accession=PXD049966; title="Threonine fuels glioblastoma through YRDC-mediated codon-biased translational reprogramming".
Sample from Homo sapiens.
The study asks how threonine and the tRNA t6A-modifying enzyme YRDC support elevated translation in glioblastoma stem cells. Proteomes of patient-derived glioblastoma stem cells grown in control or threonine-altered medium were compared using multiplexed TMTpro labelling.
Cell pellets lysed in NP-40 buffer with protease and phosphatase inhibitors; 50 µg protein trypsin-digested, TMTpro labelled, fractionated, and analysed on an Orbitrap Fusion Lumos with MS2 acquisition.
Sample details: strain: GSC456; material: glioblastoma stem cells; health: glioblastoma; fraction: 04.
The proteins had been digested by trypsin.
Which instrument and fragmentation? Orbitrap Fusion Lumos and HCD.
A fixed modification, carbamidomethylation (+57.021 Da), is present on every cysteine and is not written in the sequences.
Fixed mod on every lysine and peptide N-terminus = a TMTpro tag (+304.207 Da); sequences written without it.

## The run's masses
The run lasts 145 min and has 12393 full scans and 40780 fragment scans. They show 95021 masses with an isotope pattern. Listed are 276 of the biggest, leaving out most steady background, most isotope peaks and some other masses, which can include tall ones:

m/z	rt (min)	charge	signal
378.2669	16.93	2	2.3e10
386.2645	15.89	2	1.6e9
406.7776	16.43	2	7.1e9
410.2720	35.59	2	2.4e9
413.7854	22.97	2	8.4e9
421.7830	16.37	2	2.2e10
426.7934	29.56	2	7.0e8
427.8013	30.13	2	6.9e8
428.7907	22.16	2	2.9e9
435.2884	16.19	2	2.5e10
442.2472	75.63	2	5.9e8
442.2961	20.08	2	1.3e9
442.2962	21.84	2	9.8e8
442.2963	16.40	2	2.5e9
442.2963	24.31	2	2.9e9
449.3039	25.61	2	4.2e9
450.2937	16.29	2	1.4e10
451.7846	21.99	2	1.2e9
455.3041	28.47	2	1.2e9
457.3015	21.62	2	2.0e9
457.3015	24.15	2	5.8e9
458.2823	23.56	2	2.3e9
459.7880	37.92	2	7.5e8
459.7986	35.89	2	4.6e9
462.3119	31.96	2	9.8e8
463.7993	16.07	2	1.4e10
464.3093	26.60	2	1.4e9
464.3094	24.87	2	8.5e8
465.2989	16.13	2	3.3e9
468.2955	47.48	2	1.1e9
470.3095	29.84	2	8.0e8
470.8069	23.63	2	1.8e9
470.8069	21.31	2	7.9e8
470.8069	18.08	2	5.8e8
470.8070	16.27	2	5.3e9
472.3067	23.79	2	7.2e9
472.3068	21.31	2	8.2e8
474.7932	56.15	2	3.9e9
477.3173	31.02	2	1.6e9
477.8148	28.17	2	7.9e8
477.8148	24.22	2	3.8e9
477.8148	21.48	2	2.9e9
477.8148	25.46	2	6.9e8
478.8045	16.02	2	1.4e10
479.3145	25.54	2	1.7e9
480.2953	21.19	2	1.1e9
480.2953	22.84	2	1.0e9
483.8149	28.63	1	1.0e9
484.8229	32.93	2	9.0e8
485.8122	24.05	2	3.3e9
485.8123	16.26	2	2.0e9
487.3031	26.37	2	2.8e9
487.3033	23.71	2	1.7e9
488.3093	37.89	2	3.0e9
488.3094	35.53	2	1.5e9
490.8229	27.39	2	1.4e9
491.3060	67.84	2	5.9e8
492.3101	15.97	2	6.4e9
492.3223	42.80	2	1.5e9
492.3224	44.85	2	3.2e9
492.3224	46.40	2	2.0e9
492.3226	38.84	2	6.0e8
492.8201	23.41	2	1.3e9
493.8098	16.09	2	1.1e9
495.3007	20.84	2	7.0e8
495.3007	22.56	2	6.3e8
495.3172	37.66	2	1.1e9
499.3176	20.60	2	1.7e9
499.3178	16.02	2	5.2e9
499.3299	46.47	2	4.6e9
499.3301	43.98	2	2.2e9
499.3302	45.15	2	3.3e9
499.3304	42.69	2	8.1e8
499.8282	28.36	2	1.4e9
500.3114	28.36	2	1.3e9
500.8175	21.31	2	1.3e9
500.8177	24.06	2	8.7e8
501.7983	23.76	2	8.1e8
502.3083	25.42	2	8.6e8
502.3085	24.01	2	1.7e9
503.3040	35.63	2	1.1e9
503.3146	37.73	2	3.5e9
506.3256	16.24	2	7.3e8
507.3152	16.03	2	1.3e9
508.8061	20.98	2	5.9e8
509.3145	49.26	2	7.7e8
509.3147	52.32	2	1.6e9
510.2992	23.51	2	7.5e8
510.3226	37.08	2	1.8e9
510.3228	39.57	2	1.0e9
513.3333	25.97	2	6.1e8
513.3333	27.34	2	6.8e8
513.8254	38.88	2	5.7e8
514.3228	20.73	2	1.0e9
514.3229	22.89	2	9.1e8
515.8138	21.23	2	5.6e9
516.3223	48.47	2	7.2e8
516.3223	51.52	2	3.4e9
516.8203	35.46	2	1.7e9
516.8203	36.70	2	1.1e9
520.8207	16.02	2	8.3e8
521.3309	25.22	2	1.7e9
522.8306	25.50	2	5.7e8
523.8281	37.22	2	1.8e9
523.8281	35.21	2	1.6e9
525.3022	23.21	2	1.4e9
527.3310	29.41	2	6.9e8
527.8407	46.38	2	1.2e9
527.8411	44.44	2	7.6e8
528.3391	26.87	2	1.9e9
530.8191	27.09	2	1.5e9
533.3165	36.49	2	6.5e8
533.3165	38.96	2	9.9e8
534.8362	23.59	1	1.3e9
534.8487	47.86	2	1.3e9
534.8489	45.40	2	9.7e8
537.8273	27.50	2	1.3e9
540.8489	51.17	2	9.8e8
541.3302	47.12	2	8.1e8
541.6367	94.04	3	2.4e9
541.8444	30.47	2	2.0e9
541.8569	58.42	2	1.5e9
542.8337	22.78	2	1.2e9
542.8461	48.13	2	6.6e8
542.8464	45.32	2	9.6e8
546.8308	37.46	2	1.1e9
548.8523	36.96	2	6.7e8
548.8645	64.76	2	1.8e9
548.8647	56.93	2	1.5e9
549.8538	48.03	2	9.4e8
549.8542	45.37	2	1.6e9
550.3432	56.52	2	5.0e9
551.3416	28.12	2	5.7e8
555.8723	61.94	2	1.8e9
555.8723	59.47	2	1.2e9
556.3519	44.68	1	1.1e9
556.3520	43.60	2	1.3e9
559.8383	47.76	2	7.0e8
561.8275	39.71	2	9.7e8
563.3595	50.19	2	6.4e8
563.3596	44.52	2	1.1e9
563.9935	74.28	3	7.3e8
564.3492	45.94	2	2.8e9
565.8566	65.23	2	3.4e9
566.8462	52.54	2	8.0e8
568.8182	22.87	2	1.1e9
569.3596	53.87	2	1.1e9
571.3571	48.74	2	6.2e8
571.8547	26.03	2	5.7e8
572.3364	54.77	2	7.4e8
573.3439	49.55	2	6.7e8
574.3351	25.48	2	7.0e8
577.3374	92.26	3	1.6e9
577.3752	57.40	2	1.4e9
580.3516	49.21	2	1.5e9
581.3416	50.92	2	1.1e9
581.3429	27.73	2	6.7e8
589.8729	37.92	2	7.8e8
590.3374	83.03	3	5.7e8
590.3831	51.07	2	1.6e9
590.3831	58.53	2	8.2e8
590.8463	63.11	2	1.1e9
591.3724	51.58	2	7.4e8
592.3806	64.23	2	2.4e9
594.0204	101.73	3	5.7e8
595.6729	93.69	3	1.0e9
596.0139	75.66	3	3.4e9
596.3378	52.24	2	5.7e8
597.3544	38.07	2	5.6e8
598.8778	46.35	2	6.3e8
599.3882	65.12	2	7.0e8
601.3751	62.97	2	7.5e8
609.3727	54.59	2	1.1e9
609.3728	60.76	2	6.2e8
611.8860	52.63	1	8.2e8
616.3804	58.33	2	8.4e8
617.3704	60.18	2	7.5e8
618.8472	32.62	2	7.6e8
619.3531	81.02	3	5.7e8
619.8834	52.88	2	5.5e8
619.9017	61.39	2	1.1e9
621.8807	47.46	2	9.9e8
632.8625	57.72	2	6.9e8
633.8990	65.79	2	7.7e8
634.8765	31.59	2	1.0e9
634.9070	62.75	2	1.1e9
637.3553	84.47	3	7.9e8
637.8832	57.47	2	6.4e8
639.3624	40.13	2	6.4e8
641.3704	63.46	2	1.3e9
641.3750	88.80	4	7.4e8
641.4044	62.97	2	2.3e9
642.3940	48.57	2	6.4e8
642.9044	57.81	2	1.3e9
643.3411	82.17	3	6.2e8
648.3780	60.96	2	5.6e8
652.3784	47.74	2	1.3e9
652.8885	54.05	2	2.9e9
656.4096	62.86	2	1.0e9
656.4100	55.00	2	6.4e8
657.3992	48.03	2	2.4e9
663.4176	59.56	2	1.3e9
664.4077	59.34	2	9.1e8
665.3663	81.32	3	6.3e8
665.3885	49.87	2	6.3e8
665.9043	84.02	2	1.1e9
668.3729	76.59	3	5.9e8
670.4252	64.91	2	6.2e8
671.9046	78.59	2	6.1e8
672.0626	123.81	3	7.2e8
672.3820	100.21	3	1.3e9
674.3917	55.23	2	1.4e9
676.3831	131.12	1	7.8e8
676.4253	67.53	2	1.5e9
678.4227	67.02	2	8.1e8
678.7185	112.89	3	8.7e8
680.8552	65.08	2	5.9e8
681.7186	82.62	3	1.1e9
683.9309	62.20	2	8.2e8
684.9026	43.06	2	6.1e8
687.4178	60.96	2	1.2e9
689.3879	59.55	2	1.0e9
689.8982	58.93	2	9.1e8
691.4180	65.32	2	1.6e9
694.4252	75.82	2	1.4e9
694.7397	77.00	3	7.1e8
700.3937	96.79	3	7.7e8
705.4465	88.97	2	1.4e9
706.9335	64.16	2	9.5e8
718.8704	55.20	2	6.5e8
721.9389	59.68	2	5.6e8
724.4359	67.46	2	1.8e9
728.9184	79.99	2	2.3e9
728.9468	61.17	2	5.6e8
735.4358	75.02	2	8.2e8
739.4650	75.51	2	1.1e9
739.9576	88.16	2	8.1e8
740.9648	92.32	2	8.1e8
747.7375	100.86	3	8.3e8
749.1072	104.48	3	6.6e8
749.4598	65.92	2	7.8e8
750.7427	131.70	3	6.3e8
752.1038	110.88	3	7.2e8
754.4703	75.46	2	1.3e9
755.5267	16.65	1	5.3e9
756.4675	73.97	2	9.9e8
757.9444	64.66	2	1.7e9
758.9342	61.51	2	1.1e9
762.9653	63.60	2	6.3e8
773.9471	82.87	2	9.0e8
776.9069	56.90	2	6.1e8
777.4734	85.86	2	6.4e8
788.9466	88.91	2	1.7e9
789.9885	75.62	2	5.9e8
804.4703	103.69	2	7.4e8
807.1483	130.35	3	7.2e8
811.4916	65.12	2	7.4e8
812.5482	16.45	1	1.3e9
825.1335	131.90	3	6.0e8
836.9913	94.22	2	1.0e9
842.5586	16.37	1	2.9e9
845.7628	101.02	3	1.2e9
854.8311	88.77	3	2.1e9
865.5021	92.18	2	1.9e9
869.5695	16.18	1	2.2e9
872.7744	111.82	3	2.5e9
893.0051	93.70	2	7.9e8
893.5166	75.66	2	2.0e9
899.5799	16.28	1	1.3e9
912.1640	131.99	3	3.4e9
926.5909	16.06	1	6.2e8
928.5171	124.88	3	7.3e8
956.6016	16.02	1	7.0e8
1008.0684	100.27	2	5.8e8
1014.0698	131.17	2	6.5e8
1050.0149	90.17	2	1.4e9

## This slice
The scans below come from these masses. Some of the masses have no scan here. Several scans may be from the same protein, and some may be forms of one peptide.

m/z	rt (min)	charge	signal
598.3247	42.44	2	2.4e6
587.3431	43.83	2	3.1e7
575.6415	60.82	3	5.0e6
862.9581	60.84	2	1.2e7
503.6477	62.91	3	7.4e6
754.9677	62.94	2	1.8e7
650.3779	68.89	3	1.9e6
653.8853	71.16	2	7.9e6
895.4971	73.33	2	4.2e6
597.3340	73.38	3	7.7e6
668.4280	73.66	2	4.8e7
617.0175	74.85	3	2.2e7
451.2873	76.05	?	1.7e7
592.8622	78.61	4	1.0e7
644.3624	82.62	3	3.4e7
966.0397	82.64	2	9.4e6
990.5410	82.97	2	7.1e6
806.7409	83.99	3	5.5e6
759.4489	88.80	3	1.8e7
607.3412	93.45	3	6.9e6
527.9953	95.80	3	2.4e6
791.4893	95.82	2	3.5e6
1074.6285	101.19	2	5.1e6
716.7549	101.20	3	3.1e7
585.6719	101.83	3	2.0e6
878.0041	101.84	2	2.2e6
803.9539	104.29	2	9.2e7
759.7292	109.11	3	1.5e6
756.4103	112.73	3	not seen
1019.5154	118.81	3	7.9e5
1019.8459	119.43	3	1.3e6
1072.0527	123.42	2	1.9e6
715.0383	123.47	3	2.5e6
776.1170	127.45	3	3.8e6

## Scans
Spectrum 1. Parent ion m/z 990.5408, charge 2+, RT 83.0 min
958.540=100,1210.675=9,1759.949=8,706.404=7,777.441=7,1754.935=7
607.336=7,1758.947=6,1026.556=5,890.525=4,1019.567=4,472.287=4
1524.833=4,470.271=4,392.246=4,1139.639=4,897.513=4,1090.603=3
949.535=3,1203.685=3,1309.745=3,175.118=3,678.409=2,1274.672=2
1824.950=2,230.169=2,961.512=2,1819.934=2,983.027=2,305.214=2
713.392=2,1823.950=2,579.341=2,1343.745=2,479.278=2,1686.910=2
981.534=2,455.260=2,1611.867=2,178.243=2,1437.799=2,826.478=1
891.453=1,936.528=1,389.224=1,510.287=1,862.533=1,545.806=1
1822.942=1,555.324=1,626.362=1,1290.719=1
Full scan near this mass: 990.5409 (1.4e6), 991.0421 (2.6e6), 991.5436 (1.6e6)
Proposed peptides:
1. SSQVAIEALSAM(ox)PTVR	99%
Protein: Antigen peptide transporter 1 (TAP1, Q03518)
Ion assignments: 175.118 y1, 305.214 intact tag, 392.246 b1, 455.260 y4-NH3, 472.287 y4, 479.278 b2, 555.324 y5-CH4SO, 579.341 a3, 607.336 b3, 626.362 y6-CH4SO, 678.409 a4, 706.404 b4, 713.392 y7-CH4SO, 777.441 b5, 826.478 y8-CH4SO, 862.533 a6, 890.525 b6, 897.513 y9-CH4SO, 958.540 p-CH4SO²⁺, 961.512 y9, 981.534 p-H2O²⁺, 1019.567 b7, 1026.556 y10-CH4SO, 1090.603 b8, 1139.639 y11-CH4SO, 1203.685 b9, 1210.675 y12-CH4SO, 1274.672 y12, 1290.719 b10, 1309.745 y13-CH4SO, 1343.745 b11-H2O, 1437.799 y14-CH4SO, 1524.833 y15-CH4SO

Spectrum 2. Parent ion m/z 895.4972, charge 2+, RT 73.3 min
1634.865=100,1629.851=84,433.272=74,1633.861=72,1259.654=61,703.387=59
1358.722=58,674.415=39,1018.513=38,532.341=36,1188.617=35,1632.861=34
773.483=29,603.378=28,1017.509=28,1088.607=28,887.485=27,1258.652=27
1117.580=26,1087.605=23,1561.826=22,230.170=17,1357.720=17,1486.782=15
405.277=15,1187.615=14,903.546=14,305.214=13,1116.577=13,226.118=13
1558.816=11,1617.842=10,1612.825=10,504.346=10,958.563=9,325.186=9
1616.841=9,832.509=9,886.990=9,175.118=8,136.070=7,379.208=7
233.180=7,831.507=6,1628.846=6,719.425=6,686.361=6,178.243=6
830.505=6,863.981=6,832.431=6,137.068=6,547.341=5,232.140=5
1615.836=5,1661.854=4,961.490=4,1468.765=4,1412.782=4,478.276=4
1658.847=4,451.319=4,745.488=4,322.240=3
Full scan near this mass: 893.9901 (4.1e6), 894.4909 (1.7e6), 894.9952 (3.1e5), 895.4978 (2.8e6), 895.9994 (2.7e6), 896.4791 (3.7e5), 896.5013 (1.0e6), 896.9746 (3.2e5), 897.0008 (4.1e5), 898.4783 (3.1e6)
Proposed peptides:
1. QVAAVGQEPQVFGR	99%
Protein: Antigen peptide transporter 1 (TAP1, Q03518)
Ion assignments: 175.118 y1, 232.140 y2, 305.214 intact tag, 325.186 int(PQV), 379.208 y3, 405.277 a1, 433.272 b1, 478.276 y4, 504.346 a2, 532.341 b2, 603.378 b3, 674.415 b4, 686.361 y6-NH3, 703.387 y6, 745.488 a5, 773.483 b5, 830.505 b6, 832.431 y7, 886.990 p-NH3²⁺, 958.563 b7, 1017.509 y9, 1087.605 b8, 1088.607 b8 M+1, 1116.577 y10, 1187.615 y11, 1258.652 y12, 1357.720 y13

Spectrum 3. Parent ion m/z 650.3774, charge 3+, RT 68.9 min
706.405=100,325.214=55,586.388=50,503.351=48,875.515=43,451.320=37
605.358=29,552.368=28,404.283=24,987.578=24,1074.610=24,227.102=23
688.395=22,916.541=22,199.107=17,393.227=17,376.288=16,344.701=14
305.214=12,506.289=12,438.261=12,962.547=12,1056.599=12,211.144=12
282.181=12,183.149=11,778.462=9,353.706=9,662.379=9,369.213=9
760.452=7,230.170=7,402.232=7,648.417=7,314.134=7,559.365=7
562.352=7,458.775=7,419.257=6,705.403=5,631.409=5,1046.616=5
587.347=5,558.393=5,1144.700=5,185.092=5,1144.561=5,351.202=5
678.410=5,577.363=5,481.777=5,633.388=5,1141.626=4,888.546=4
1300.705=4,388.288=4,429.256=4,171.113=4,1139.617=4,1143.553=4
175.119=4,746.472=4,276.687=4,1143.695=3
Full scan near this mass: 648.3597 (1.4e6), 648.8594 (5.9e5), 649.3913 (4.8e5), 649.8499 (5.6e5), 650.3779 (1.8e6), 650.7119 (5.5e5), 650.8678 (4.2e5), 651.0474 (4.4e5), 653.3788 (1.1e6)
Proposed peptides:
1. NSVTPLASPEPTK	99%
Protein: 6-phosphofructo-2-kinase/fructose-2,6-bisphosphatase 3 (PFKFB3, Q16875)
Ion assignments: 171.113 int(TP-CO), 183.149 int(PL-CO), 185.092 int(SP), 199.107 int(TP), 211.144 int(PL), 227.102 int(PE), 276.687 y2²⁺, 282.181 int(PLA), 305.214 intact tag, 314.134 int(SPE), 325.214 y3²⁺, 369.213 int(PLAS), 419.257 b1, 429.256 y5-H2O²⁺, 438.261 y5²⁺, 451.320 y1, 481.777 y6²⁺, 506.289 b2, 552.368 y2, 577.363 a3, 587.347 b3-H2O, 605.358 b3, 631.409 y3-H2O, 678.410 a4, 688.395 b4-H2O, 706.405 b4, 760.452 y4-H2O, 778.462 y4, 875.515 y5, 888.546 a6, 916.541 b6, 962.547 y6, 987.578 b7, 1046.616 a8, 1056.599 b8-H2O, 1074.610 b8, 1300.705 b10

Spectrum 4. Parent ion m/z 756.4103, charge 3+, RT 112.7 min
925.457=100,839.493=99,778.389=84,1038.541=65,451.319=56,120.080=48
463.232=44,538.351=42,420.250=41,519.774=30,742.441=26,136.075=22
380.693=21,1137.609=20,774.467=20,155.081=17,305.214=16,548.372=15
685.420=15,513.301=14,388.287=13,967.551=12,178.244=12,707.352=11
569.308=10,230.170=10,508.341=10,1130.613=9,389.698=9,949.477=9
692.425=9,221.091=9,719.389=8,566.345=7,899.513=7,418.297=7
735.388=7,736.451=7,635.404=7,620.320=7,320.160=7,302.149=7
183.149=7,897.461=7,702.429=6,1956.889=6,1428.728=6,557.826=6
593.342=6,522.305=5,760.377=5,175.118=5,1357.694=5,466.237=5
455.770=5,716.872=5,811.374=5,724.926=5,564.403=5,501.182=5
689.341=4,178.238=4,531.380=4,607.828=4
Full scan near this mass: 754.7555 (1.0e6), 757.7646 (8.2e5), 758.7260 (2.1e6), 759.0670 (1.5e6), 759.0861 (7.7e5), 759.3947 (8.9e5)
Proposed peptides:
1. DEGTAFLVYGAPGFSK	99%
Protein: Cholinesterase (BCHE, P06276)
Ion assignments: 120.080 immonium F, 136.075 immonium Y, 155.081 int(PG), 221.091 int(YG), 302.149 int(PGF), 305.214 intact tag, 320.160 int(TAF), 451.319 y1, 455.770 y6²⁺, 538.351 y2, 685.420 y3, 689.341 b4-H2O, 707.352 b4, 742.441 y4, 760.377 b5-H2O, 778.389 b5, 839.493 y5, 897.461 a6, 925.457 b6, 967.551 y7, 1038.541 b7, 1130.613 y8, 1137.609 b8, 1357.694 b10, 1428.728 b11

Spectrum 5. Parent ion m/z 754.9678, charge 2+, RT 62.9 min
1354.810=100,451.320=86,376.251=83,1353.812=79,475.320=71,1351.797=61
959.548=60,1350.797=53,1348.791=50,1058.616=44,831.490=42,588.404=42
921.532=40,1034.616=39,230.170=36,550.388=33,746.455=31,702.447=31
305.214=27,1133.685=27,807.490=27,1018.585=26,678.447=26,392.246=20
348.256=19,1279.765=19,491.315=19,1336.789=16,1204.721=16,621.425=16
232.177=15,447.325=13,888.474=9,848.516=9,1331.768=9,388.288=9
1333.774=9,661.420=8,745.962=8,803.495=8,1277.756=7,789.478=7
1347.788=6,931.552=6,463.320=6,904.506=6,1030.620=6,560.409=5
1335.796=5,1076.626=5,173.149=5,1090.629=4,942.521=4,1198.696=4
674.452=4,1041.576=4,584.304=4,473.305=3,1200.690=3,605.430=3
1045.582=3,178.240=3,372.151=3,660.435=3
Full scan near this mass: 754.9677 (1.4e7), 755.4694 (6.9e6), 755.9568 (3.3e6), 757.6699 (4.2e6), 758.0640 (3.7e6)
Proposed peptides:
1. AVLNEQVK	99%
Protein: Nuclear autoantigenic sperm protein (NASP, P49321)
Ion assignments: 305.214 intact tag, 348.256 a1, 372.151 int(NEQ), 376.251 b1, 447.325 a2, 451.320 y1, 475.320 b2, 550.388 y2, 560.409 a3, 588.404 b3, 660.435 y3-H2O, 661.420 y3-NH3, 674.452 a4, 678.447 y3, 702.447 b4, 745.962 p-H2O²⁺, 746.455 p-NH3²⁺, 789.478 y4-H2O, 803.495 a5, 807.490 y4, 831.490 b5, 904.506 y5-NH3, 921.532 y5, 931.552 a6, 942.521 b6-NH3, 959.548 b6, 1030.620 a7, 1034.616 y6, 1058.616 b7, 1133.685 y7

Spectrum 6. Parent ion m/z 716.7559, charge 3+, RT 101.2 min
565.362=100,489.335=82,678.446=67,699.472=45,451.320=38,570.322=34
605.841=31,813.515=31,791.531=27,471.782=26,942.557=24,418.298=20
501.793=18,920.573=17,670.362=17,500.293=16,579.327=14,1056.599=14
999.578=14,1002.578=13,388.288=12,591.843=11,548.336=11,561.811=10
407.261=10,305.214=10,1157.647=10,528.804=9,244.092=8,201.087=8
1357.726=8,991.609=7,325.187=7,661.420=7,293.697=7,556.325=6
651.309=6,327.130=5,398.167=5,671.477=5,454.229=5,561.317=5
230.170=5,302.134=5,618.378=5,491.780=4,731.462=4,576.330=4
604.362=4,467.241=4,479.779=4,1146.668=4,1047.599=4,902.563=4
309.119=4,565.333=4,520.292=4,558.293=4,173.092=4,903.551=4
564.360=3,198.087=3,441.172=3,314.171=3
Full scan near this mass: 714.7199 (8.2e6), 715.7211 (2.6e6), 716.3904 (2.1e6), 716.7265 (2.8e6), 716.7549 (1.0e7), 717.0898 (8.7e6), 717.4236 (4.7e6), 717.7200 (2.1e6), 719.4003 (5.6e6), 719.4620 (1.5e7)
Proposed peptides:
1. LAPLNEGGTAELLNK	99%
Protein: Leucine zipper transcription factor-like protein 1 (LZTFL1, Q9NQ48)
Ion assignments: 173.092 int(TA), 201.087 int(AE), 244.092 int(NE), 302.134 int(TAE), 305.214 intact tag, 314.171 int(AEL), 325.187 int(PLN), 418.298 b1, 451.320 y1, 454.229 int(PLNE), 489.335 b2, 548.336 y2-NH3, 565.362 y2, 661.420 y3-NH3, 671.477 a4, 678.446 y3, 699.472 b4, 791.531 y4, 813.515 b5, 902.563 y5-H2O, 903.551 y5-NH3, 920.573 y5, 942.557 b6, 991.609 y6, 999.578 b7, 1056.599 b8, 1157.647 b9, 1357.726 b11

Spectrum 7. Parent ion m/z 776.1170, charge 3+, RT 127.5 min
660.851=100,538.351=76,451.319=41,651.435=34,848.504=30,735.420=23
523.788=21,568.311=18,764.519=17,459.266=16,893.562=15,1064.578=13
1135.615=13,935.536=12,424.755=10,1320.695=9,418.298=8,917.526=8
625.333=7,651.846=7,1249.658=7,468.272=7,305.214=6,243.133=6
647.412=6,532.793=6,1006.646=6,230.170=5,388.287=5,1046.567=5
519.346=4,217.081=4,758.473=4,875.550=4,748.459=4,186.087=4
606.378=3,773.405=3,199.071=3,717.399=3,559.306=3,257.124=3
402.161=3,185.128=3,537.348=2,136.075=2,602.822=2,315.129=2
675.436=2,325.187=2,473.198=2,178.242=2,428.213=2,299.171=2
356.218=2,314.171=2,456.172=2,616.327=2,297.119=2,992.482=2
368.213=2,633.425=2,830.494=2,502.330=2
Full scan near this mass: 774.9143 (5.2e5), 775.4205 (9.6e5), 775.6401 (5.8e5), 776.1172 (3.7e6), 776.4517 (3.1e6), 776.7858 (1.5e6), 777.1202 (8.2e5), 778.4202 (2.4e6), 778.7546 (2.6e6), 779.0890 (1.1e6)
Proposed peptides:
1. ITSELSEANALELLSK	99%
Protein: Telomere-associated protein RIF1 (RIF1, Q5UIP0)
Ion assignments: 185.128 int(AL), 186.087 int(AN), 199.071 int(SE-H2O), 217.081 int(SE), 243.133 int(EL), 257.124 int(ANA), 297.119 int(EAN-H2O), 299.171 int(NAL), 305.214 intact tag, 314.171 int(ALE), 315.129 int(EAN), 356.218 int(LEL), 402.161 int(SEAN), 418.298 b1, 428.213 int(NALE), 451.319 y1, 519.346 b2, 538.351 y2, 606.378 b3, 633.425 y3-H2O, 651.435 y3, 735.420 b4, 764.519 y4, 830.494 b5-H2O, 848.504 b5, 875.550 y5-H2O, 893.562 y5, 917.526 b6-H2O, 935.536 b6, 1006.646 y6, 1046.567 b7-H2O, 1064.578 b7, 1135.615 b8, 1249.658 b9, 1320.695 b10

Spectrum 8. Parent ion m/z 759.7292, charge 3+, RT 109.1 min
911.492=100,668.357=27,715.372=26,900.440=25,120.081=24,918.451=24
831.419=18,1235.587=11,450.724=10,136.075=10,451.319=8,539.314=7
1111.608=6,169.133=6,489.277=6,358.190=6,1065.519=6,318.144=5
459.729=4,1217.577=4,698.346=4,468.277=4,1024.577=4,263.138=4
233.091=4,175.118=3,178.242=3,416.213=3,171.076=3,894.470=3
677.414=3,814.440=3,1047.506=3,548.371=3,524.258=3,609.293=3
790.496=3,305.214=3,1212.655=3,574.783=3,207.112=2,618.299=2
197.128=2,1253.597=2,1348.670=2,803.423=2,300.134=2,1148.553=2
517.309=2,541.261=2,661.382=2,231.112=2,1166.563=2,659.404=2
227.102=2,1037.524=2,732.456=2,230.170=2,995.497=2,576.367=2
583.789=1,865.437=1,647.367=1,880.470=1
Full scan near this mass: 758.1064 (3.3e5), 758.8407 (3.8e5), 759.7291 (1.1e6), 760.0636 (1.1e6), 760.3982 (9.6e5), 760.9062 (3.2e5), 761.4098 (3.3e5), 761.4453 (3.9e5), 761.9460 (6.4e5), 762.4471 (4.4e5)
Proposed peptides:
1. YAEYSFTSLPVPESNLR	99%
Protein: Telomere-associated protein RIF1 (RIF1, Q5UIP0)
Ion assignments: 120.081 immonium F, 136.075 immonium Y, 169.133 int(PV-CO), 175.118 y1, 197.128 int(PV), 227.102 int(PE), 305.214 intact tag, 358.190 y6²⁺, 468.277 b1, 489.277 y4, 539.314 b2, 541.261 int(PESNL), 668.357 b3, 698.346 y6-NH3, 715.372 y6, 803.423 a4, 814.440 y7, 831.419 b4, 894.470 y8-NH3, 900.440 b5-H2O, 911.492 y8, 918.451 b5, 1024.577 y9, 1037.524 a6, 1047.506 b6-H2O, 1065.519 b6, 1111.608 y10, 1148.553 b7-H2O, 1166.563 b7, 1212.655 y11, 1235.587 b8-H2O, 1253.597 b8, 1348.670 b9-H2O

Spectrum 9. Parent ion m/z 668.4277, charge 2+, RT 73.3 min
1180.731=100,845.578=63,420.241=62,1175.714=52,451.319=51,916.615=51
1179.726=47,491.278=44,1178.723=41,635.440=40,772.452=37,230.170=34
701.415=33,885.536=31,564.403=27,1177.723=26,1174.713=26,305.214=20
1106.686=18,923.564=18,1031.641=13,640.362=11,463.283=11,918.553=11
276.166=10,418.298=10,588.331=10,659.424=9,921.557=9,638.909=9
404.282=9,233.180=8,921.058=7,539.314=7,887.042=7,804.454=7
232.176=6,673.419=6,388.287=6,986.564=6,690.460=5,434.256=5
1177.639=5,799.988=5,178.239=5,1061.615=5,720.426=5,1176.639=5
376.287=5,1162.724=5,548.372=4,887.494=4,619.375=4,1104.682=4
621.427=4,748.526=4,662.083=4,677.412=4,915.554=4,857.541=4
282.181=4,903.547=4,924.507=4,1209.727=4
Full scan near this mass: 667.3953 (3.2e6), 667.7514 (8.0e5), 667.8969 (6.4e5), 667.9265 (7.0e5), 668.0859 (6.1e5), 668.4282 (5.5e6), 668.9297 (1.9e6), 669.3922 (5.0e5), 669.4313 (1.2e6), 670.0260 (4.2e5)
Proposed peptides:
1. DAPIALK	99%
Protein: FAST kinase domain-containing protein 2, mitochondrial (FASTKD2, Q9NYY8)
Ion assignments: 282.181 int(API), 305.214 intact tag, 420.241 b1, 451.319 y1, 463.283 a2, 491.278 b2, 564.403 y2, 588.331 b3, 635.440 y3, 659.424 p-H2O²⁺, 673.419 a4, 701.415 b4, 748.526 y4, 772.452 b5, 845.578 y5, 857.541 a6, 885.536 b6, 916.615 y6

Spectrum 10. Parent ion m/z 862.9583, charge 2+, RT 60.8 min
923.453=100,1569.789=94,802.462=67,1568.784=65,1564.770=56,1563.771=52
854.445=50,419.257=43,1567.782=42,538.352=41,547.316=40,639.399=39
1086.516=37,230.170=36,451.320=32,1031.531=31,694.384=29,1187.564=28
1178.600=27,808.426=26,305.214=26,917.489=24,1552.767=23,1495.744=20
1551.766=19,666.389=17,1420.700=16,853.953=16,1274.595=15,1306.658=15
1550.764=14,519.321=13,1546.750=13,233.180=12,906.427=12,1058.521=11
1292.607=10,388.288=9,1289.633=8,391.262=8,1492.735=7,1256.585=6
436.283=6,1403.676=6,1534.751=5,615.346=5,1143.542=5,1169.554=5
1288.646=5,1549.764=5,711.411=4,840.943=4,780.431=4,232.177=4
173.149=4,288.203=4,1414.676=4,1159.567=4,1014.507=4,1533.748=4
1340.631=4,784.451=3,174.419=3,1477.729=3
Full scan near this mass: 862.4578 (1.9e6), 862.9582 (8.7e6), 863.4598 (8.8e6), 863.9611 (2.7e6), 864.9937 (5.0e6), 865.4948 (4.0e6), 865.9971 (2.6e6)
Proposed peptides:
1. NQFNDYTSK	99%
Protein: Cholinesterase (BCHE, P06276)
Ion assignments: 305.214 intact tag, 391.262 a1, 419.257 b1, 451.320 y1, 519.321 a2, 538.352 y2, 547.316 b2, 639.399 y3, 666.389 a3, 694.384 b3, 780.431 a4, 784.451 y4-H2O, 802.462 y4, 808.426 b4, 853.953 p-H2O²⁺, 854.445 p-NH3²⁺, 906.427 b5-NH3, 917.489 y5, 923.453 b5, 1014.507 y6-NH3, 1031.531 y6, 1058.521 a6, 1086.516 b6, 1159.567 a7, 1169.554 b7-H2O, 1178.600 y7, 1187.564 b7, 1256.585 b8-H2O, 1274.595 b8, 1288.646 y8-H2O, 1289.633 y8-NH3, 1306.658 y8

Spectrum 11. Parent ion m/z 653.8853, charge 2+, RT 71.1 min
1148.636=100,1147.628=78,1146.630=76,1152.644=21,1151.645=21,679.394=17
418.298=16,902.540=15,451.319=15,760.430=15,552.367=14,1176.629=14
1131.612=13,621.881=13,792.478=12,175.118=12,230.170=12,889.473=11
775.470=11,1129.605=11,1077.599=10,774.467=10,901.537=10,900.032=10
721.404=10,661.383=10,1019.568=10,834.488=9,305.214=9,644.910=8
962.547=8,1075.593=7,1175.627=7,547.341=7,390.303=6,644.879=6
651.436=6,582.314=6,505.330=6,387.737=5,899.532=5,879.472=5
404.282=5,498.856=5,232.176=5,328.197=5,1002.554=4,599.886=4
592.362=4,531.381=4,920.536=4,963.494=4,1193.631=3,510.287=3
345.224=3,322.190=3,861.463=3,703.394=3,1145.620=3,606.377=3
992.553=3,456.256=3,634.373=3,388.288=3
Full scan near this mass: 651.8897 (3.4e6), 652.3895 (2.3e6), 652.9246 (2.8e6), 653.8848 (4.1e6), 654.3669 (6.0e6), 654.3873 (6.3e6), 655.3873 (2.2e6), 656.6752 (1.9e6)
Proposed peptides:
1. LESSIQGLR	99%
Protein: Actin-related protein 2/3 complex subunit 1A (ARPC1A, Q92747)
Ion assignments: 175.118 y1, 305.214 intact tag, 328.197 y3-NH3, 345.224 y3, 390.303 a1, 418.298 b1, 456.256 y4-NH3, 547.341 b2, 606.377 a3, 634.373 b3, 644.879 p-H2O²⁺, 703.394 b4-H2O, 721.404 b4, 760.430 y7, 834.488 b5, 889.473 y8, 962.547 b6, 1019.568 b7

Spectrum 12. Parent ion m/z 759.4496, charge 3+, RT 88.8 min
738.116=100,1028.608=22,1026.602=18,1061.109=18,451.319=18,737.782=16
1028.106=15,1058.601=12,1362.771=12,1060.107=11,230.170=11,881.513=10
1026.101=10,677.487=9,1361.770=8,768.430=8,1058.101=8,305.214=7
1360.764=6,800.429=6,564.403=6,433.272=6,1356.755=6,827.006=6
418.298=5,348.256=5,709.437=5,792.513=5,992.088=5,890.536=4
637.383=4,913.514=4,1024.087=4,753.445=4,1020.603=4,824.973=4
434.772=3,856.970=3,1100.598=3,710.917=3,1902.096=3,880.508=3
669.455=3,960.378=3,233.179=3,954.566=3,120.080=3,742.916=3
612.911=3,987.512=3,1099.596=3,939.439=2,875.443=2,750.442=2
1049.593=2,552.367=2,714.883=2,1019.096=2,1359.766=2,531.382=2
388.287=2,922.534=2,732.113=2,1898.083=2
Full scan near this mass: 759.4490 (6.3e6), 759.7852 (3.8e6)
Proposed peptides:
1. QTM(ox)EELKDLLK	99%
Protein: Hepatocyte growth factor-regulated tyrosine kinase substrate (HGS, O14964)
Ion assignments: 305.214 intact tag, 433.272 b1, 451.319 y1, 564.403 y2, 612.911 y5²⁺, 669.455 y6²⁺, 677.487 y3, 738.116 p-CH4SO³⁺, 742.916 b7²⁺, 753.445 p-H2O³⁺, 792.513 y4, 800.429 b8²⁺, 856.970 b9²⁺, 875.443 b5-CH4SO, 890.536 y10-CH4SO²⁺, 913.514 b10²⁺, 922.534 y10²⁺, 939.439 b5

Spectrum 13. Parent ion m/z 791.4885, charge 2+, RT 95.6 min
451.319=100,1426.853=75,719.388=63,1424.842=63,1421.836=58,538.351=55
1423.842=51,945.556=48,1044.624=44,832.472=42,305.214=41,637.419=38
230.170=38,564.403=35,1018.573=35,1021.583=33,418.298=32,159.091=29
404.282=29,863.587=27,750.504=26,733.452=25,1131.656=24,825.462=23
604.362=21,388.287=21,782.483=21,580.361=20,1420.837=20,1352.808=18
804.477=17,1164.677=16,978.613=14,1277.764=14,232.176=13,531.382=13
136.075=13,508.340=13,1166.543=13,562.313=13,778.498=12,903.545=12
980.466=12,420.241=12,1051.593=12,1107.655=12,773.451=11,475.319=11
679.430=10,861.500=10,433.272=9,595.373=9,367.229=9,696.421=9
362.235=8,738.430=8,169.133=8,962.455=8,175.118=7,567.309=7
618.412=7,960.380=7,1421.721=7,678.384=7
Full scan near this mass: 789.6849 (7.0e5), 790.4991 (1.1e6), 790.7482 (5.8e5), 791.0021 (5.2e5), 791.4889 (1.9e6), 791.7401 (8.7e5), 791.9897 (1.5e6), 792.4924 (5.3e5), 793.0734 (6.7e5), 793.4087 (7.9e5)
Proposed peptides:
1. GIEDIIVSK	99%
Protein: Crooked neck-like protein 1 (CRNKL1, Q9BZJ0)
Ion assignments: 305.214 intact tag, 362.235 b1, 451.319 y1, 475.319 b2, 538.351 y2, 604.362 b3, 637.419 y3, 719.388 b4, 750.504 y4, 782.483 p-H2O²⁺, 804.477 a5, 832.472 b5, 863.587 y5, 945.556 b6, 978.613 y6, 1044.624 b7, 1107.655 y7, 1131.656 b8
Another precursor seems to contribute: QEPSM(ox)SWWPVSSAEK (3+, m/z 791.74): 562.313 b2, 580.361 y2, 738.430 y4, 825.462 y5, 980.466 b6, 1021.583 y7, 1166.543 b7

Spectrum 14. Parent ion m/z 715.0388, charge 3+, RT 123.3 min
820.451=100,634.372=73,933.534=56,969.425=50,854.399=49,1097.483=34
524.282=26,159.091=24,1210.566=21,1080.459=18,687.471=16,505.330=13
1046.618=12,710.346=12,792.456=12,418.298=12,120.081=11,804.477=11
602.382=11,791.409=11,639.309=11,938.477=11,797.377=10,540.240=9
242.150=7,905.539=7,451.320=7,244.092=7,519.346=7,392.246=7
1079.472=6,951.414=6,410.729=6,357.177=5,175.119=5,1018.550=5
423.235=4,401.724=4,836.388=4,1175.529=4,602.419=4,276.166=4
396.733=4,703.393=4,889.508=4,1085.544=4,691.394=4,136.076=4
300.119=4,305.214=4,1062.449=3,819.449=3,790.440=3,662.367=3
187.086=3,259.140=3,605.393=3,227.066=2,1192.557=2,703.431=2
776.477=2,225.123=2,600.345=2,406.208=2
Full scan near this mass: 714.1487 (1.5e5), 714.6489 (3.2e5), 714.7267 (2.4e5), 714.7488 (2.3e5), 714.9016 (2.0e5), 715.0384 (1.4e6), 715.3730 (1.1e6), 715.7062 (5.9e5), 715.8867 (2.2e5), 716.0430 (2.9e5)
Proposed peptides:
1. LTDWILQDGSADTFTR	99%
Protein: Antigen peptide transporter 1 (TAP1, Q03518)
Ion assignments: 120.081 immonium F, 159.091 immonium W, 175.119 y1, 242.150 int(LQ), 244.092 int(QD), 259.140 y2-NH3, 276.166 y2, 305.214 intact tag, 357.177 int(LQD), 406.208 y3-NH3, 418.298 b1, 423.235 y3, 519.346 b2, 524.282 y4, 540.240 y10-H2O²⁺, 634.372 b3, 639.309 y5, 710.346 y6, 792.456 a4, 797.377 y7, 820.451 b4, 836.388 y8-H2O, 854.399 y8, 905.539 a5, 933.534 b5, 951.414 y9-H2O, 969.425 y9, 1046.618 b6, 1079.472 y10-H2O, 1080.459 y10-NH3, 1097.483 y10, 1192.557 y11-H2O, 1210.566 y11

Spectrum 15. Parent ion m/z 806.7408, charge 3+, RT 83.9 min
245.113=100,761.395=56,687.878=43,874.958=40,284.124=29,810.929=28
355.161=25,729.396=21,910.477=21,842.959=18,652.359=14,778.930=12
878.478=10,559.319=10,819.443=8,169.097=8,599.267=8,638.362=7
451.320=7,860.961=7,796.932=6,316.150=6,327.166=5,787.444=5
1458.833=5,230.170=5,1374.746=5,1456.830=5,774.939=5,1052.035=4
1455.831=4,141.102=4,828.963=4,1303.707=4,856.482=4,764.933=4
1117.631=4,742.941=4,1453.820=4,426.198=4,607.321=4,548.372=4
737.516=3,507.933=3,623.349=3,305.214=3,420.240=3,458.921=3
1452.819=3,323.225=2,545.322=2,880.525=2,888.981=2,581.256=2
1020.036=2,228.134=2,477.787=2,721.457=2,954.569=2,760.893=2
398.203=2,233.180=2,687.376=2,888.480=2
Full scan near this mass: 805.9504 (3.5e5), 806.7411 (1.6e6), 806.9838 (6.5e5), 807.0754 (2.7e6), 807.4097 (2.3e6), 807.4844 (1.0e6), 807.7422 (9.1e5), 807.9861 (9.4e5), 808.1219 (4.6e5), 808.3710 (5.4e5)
Proposed peptides:
1. KGCYWAM(ox)VQAPADAPE	99%
Protein: Antigen peptide transporter 1 (TAP1, Q03518)
Ion assignments: 141.102 int(AP-CO), 169.097 int(AP), 228.134 int(VQ), 245.113 y2, 284.124 int(PAD), 305.214 intact tag, 316.150 y3, 355.161 int(APAD), 477.787 b3²⁺, 559.319 b4²⁺, 581.256 y6-H2O, 599.267 y6, 652.359 b5²⁺, 687.878 b6²⁺, 737.516 b1, 761.395 b7²⁺, 810.929 b8²⁺, 874.958 b9²⁺, 910.477 b10²⁺, 954.569 b3, 1052.035 b13²⁺, 1117.631 b4, 1303.707 b5, 1374.746 b6

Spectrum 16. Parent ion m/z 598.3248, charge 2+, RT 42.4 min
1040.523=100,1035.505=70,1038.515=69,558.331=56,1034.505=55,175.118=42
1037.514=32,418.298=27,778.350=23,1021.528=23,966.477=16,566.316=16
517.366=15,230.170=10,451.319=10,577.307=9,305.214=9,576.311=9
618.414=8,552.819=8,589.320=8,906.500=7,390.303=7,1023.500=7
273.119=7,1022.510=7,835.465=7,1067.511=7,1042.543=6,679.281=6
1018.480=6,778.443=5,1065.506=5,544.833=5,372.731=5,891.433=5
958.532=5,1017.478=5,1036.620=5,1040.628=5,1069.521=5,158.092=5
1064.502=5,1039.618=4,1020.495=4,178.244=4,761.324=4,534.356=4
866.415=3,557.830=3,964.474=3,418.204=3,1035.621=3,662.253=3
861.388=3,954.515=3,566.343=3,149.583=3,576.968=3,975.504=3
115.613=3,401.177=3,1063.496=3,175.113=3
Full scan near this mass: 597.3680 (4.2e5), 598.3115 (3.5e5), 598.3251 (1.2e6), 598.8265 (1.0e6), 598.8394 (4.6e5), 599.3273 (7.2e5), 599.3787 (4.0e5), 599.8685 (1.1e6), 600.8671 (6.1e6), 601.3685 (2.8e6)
Proposed peptides:
1. IVTCGADR	99%
Protein: Actin-related protein 2/3 complex subunit 1A (ARPC1A, Q92747)
Ion assignments: 158.092 y1-NH3, 175.118 y1, 273.119 y2-NH3, 305.214 intact tag, 390.303 a1, 401.177 y4-NH3, 418.204 y4, 418.298 b1, 517.366 b2, 589.320 p-H2O²⁺, 618.414 b3, 662.253 y6-NH3, 679.281 y6, 761.324 y7-NH3, 778.350 y7, 778.443 b4, 835.465 b5, 906.500 b6, 1021.528 b7

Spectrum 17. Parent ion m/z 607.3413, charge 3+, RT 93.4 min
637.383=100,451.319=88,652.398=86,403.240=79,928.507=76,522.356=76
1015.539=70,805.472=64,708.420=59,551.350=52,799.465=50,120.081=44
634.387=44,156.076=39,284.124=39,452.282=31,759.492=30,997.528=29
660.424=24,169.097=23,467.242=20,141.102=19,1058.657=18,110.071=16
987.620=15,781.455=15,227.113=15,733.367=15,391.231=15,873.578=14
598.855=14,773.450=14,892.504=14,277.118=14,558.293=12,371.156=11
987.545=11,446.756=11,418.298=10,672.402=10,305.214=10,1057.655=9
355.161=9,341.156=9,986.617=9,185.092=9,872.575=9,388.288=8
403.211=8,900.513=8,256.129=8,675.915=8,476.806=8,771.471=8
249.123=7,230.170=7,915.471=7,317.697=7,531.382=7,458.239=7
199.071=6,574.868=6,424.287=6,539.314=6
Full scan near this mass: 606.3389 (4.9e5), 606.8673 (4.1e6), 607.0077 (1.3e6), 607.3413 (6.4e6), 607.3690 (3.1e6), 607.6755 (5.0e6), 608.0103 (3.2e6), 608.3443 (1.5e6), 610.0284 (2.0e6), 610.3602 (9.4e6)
Proposed peptides:
1. FVTFESPADAK	99%
Protein: RNA-binding motif protein, X chromosome (RBMX, P38159) (or a close relative)
Ion assignments: 120.081 immonium F, 141.102 int(PA-CO), 169.097 int(PA), 185.092 int(SP), 249.123 int(TF), 256.129 int(SPA), 277.118 int(FE), 284.124 int(PAD), 305.214 intact tag, 355.161 int(PADA), 371.156 int(SPAD), 403.240 y5²⁺, 424.287 a1, 446.756 y6²⁺, 451.319 y1, 452.282 b1, 522.356 y2, 551.350 b2, 634.387 b3-H2O, 637.383 y3, 652.398 b3, 708.420 y4, 771.471 a4, 781.455 b4-H2O, 799.465 b4, 805.472 y5, 892.504 y6, 900.513 a5, 928.507 b5, 987.545 a6, 997.528 b6-H2O, 1015.539 b6

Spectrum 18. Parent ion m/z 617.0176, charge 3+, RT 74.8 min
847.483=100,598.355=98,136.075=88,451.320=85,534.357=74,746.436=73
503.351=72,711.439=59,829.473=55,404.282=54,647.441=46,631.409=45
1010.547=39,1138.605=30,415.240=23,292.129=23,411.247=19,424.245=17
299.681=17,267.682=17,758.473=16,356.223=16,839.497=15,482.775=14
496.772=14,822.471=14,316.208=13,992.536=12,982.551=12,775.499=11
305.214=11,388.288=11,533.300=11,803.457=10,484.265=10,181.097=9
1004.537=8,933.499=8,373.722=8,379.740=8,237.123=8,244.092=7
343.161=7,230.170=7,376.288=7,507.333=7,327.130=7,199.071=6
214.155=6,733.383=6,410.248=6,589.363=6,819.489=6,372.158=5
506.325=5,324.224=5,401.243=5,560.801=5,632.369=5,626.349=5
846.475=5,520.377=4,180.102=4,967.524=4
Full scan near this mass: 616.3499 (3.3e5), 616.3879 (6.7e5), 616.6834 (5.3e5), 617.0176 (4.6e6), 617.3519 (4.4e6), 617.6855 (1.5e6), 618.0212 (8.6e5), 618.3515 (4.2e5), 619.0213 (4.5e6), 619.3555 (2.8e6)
Proposed peptides:
1. VVQDTYQIM(ox)K	99%
Protein: Hepatocyte growth factor-regulated tyrosine kinase substrate (HGS, O14964)
Ion assignments: 136.075 immonium Y, 244.092 int(QD), 267.682 y2-CH4SO²⁺, 292.129 int(YQ), 299.681 y2²⁺, 305.214 intact tag, 324.224 y3-CH4SO²⁺, 343.161 int(VQD), 356.223 y3²⁺, 376.288 a1, 404.282 b1, 451.320 y1, 503.351 b2, 534.357 y2-CH4SO, 598.355 y2, 631.409 b3, 647.441 y3-CH4SO, 711.439 y3, 746.436 b4, 775.499 y4-CH4SO, 819.489 a5, 822.471 y4-NH3, 829.473 b5-H2O, 839.497 y4, 847.483 b5, 982.551 a6, 992.536 b6-H2O, 1010.547 b6, 1138.605 b7

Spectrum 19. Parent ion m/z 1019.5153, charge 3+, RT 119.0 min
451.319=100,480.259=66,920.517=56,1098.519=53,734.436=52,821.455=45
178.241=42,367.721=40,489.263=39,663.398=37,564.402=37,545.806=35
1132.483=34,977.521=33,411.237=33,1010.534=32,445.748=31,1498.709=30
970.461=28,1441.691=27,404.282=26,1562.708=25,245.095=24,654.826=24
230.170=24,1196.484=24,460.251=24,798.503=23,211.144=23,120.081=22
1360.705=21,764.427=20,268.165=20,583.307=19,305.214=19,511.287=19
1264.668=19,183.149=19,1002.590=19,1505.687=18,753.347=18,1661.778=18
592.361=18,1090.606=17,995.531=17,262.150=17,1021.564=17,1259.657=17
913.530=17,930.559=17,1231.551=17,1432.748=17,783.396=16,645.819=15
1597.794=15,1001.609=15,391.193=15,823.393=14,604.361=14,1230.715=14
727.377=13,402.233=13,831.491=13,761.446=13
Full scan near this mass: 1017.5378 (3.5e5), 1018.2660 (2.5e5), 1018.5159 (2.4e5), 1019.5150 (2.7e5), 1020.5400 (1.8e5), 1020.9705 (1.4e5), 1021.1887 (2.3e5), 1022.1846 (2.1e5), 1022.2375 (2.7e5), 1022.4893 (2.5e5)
Proposed peptides:
1. SSLAASSSLSSIVGPLVEM(ox)NTNEAESR	90%
Protein: Putative E3 ubiquitin-protein ligase makorin-4 (MKRN4P, Q13434)
Ion assignments: 262.150 y2, 268.165 int(GPL), 305.214 intact tag, 391.193 y3, 592.361 b3, 663.398 b4, 734.436 b5, 753.347 y13²⁺, 977.521 b8-H2O, 995.531 b8, 1090.606 b9-H2O, 1132.483 y10-CH4SO, 1196.484 y10, 1231.551 y11-CH4SO, 1264.668 b11-H2O, 1441.691 y13-CH4SO, 1498.709 y14-CH4SO, 1505.687 y13, 1562.708 y14, 1661.778 y15

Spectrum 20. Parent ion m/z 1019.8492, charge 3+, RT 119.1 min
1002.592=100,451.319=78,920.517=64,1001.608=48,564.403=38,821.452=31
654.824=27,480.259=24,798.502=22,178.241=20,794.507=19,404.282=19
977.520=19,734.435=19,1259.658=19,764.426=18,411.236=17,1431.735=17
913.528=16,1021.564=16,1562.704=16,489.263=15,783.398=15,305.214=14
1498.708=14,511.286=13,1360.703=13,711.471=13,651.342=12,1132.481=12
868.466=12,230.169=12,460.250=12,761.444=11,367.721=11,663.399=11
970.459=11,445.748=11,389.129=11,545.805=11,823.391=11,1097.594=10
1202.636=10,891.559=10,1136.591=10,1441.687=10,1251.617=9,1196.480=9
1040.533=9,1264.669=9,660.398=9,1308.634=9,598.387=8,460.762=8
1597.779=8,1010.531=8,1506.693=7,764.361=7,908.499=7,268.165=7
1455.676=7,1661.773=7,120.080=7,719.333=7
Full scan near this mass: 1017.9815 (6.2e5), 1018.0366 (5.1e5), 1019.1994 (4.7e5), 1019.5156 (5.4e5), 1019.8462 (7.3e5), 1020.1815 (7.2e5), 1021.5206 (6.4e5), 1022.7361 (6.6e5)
Proposed peptides:
1. SSLAASSSLSSIVGPLVEM(ox)NTNEAESR picked at isotope +1	60%
Protein: Putative E3 ubiquitin-protein ligase makorin-4 (MKRN4P, Q13434), if the peptide is right
Ion assignments: 305.214 intact tag, 663.399 b4, 734.435 b5, 908.499 b7, 977.520 b8-H2O, 1132.481 y10-CH4SO, 1196.480 y10, 1264.669 b11-H2O, 1441.687 y13-CH4SO, 1498.708 y14-CH4SO, 1562.704 y14, 1597.779 y15-CH4SO, 1661.773 y15

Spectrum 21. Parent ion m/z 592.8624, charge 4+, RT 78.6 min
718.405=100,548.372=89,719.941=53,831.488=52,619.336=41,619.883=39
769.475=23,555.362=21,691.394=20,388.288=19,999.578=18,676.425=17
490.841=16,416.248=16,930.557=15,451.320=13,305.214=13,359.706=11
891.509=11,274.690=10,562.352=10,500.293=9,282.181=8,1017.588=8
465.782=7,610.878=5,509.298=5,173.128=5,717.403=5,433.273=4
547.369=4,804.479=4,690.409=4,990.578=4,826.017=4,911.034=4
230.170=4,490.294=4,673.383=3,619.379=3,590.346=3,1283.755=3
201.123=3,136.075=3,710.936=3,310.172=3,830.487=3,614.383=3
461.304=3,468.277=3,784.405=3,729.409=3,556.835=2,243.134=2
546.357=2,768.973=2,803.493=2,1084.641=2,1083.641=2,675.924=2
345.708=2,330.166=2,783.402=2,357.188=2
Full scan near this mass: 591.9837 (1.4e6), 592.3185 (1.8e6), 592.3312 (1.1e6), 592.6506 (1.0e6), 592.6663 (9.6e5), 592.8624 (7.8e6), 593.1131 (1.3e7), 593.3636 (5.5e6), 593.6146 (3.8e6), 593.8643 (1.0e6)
Proposed peptides:
1. QGEVIVSIEEKPK	99%
Protein: Nuclear autoantigenic sperm protein (NASP, P49321)
Ion assignments: 173.128 int(SI-CO), 201.123 int(SI), 243.134 int(IE), 274.690 y2²⁺, 305.214 intact tag, 330.166 int(SIE), 433.273 b1, 451.320 y1, 490.294 b2, 490.841 y3²⁺, 546.357 y4-H2O²⁺, 548.372 y2, 555.362 y4²⁺, 562.352 int(EK), 610.878 y5-H2O²⁺, 619.336 b3, 619.883 y5²⁺, 673.383 int(EEK-H2O), 676.425 y6²⁺, 690.409 a4, 691.394 int(EEK), 710.936 y7-H2O²⁺, 718.405 b4, 719.941 y7²⁺, 769.475 y8²⁺, 803.493 a5, 804.479 int(IEEK), 826.017 y9²⁺, 831.488 b5, 911.034 b11²⁺, 930.557 b6, 999.578 b7-H2O, 1017.588 b7

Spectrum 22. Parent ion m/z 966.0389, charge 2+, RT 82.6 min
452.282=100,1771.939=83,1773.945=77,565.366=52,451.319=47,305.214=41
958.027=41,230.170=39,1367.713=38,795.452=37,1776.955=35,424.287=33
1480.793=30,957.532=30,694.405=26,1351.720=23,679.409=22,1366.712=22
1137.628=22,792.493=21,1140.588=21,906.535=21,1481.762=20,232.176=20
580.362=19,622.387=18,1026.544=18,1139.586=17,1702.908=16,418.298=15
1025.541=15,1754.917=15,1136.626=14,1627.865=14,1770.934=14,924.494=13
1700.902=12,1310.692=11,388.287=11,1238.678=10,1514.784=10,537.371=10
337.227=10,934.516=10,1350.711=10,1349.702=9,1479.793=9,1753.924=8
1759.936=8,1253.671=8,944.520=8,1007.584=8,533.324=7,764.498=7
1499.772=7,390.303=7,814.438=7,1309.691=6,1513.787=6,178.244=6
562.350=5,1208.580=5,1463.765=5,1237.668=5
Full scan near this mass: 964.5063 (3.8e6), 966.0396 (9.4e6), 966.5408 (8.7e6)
Proposed peptides:
1. FIGGLNTETNEK	99%
Protein: RNA-binding motif protein, X chromosome (RBMX, P38159) (or a close relative)
Ion assignments: 305.214 intact tag, 424.287 a1, 451.319 y1, 452.282 b1, 537.371 a2, 562.350 y2-H2O, 565.366 b2, 580.362 y2, 622.387 b3, 679.409 b4, 694.405 y3, 764.498 a5, 792.493 b5, 795.452 y4, 906.535 b6, 924.494 y5, 957.532 p-NH3²⁺, 958.027 p-NH3²⁺ M+1, 1007.584 b7, 1025.541 y6, 1026.544 y6 M+1, 1136.626 b8, 1139.586 y7, 1140.588 y7 M+1, 1237.668 b9, 1309.691 y9, 1351.720 b10, 1366.712 y10, 1479.793 y11

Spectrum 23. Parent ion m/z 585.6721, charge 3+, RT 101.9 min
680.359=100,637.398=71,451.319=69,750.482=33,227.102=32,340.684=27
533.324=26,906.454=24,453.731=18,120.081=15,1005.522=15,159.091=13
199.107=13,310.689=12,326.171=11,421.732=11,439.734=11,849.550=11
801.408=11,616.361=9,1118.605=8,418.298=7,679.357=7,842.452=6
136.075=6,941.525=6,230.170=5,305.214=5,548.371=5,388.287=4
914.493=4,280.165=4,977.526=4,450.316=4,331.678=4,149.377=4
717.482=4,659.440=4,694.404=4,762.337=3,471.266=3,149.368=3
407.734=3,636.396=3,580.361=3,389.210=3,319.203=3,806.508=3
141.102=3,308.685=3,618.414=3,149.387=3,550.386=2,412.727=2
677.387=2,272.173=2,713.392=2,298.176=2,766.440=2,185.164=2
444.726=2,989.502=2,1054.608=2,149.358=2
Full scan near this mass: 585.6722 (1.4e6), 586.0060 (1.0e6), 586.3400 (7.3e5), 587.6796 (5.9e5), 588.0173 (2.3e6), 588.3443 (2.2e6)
Proposed peptides:
1. LDM(ox)PEVLWK	99%
Protein: Crooked neck-like protein 1 (CRNKL1, Q9BZJ0)
Ion assignments: 159.091 immonium W, 199.107 int(PE-CO), 227.102 int(PE), 305.214 intact tag, 310.689 y2-NH3²⁺, 319.203 y2²⁺, 326.171 int(PEV), 418.298 b1, 451.319 y1, 533.324 b2, 616.361 b3-CH4SO, 637.398 y2, 680.359 b3, 750.482 y3, 842.452 b5-CH4SO, 849.550 y4, 906.454 b5, 941.525 b6-CH4SO, 977.526 a6, 1005.522 b6, 1054.608 b7-CH4SO, 1118.605 b7

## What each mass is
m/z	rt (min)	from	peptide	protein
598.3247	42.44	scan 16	IVTCGADR	ARPC1A
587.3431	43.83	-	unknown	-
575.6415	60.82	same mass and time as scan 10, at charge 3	NQFNDYTSK	BCHE
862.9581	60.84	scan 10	NQFNDYTSK	BCHE
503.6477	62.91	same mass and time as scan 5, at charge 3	AVLNEQVK	NASP
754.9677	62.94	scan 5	AVLNEQVK	NASP
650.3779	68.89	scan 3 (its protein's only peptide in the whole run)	NSVTPLASPEPTK	PFKFB3 (rests on one peptide)
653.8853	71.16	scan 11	LESSIQGLR	ARPC1A
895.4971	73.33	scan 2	QVAAVGQEPQVFGR	TAP1
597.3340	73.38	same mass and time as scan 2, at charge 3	QVAAVGQEPQVFGR	TAP1
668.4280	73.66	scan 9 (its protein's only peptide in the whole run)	DAPIALK	FASTKD2 (rests on one peptide)
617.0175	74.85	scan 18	VVQDTYQIM(ox)K	HGS
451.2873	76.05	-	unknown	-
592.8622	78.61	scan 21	QGEVIVSIEEKPK	NASP
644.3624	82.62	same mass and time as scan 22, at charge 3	FIGGLNTETNEK	RBMX (or a close relative)
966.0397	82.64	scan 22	FIGGLNTETNEK	RBMX (or a close relative)
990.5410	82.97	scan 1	SSQVAIEALSAM(ox)PTVR	TAP1
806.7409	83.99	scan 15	KGCYWAM(ox)VQAPADAPE	TAP1
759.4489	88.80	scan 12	QTM(ox)EELKDLLK	HGS
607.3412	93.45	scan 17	FVTFESPADAK	RBMX (or a close relative)
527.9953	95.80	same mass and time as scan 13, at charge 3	GIEDIIVSK	CRNKL1
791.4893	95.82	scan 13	GIEDIIVSK	CRNKL1
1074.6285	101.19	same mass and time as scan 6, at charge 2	LAPLNEGGTAELLNK	LZTFL1
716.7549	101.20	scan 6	LAPLNEGGTAELLNK	LZTFL1
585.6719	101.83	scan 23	LDM(ox)PEVLWK	CRNKL1
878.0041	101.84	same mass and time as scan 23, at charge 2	LDM(ox)PEVLWK	CRNKL1
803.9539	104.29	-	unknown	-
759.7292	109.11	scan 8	YAEYSFTSLPVPESNLR	RIF1
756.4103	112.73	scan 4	DEGTAFLVYGAPGFSK	BCHE
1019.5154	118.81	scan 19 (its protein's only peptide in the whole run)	SSLAASSSLSSIVGPLVEM(ox)NTNEAESR	MKRN4P (rests on one peptide)
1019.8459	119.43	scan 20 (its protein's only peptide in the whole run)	SSLAASSSLSSIVGPLVEM(ox)NTNEAESR picked at isotope +1 (uncertain)	MKRN4P, if the peptide is right (rests on one peptide)
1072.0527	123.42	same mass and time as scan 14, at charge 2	LTDWILQDGSADTFTR	TAP1
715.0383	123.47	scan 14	LTDWILQDGSADTFTR	TAP1
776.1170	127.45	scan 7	ITSELSEANALELLSK	RIF1

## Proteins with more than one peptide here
- Scans 1, 2, 14 and 15: 4 peptides of Antigen peptide transporter 1 (TAP1, Q03518). These scans cover residues 211-226, 363-378, 580-593 and 733-748 of its 748 residues.
- Scans 4 and 10: 2 peptides of Cholinesterase (BCHE, P06276). These scans cover residues 352-367 and 587-595 of its 602 residues.
- Scans 5 and 21: 2 peptides of Nuclear autoantigenic sperm protein (NASP, P49321). These scans cover residues 263-275 and 619-626 of its 788 residues.
- Scans 7 and 8: 2 peptides of Telomere-associated protein RIF1 (RIF1, Q5UIP0). These scans cover residues 88-103 and 1659-1675 of its 2472 residues.
- Scans 11 and 16: 2 peptides of Actin-related protein 2/3 complex subunit 1A (ARPC1A, Q92747). These scans cover residues 67-74 and 360-368 of its 370 residues.
- Scans 12 and 18: 2 peptides of Hepatocyte growth factor-regulated tyrosine kinase substrate (HGS, O14964). These scans cover residues 87-97 and 127-136 of its 777 residues.
- Scans 13 and 23: 2 peptides of Crooked neck-like protein 1 (CRNKL1, Q9BZJ0). These scans cover residues 467-475 and 672-680 of its 848 residues.
- Scans 17 and 22: 2 peptides of RNA-binding motif protein, X chromosome (RBMX, P38159). These scans cover residues 11-22 and 53-63 of its 391 residues. Each could also come from a close relative.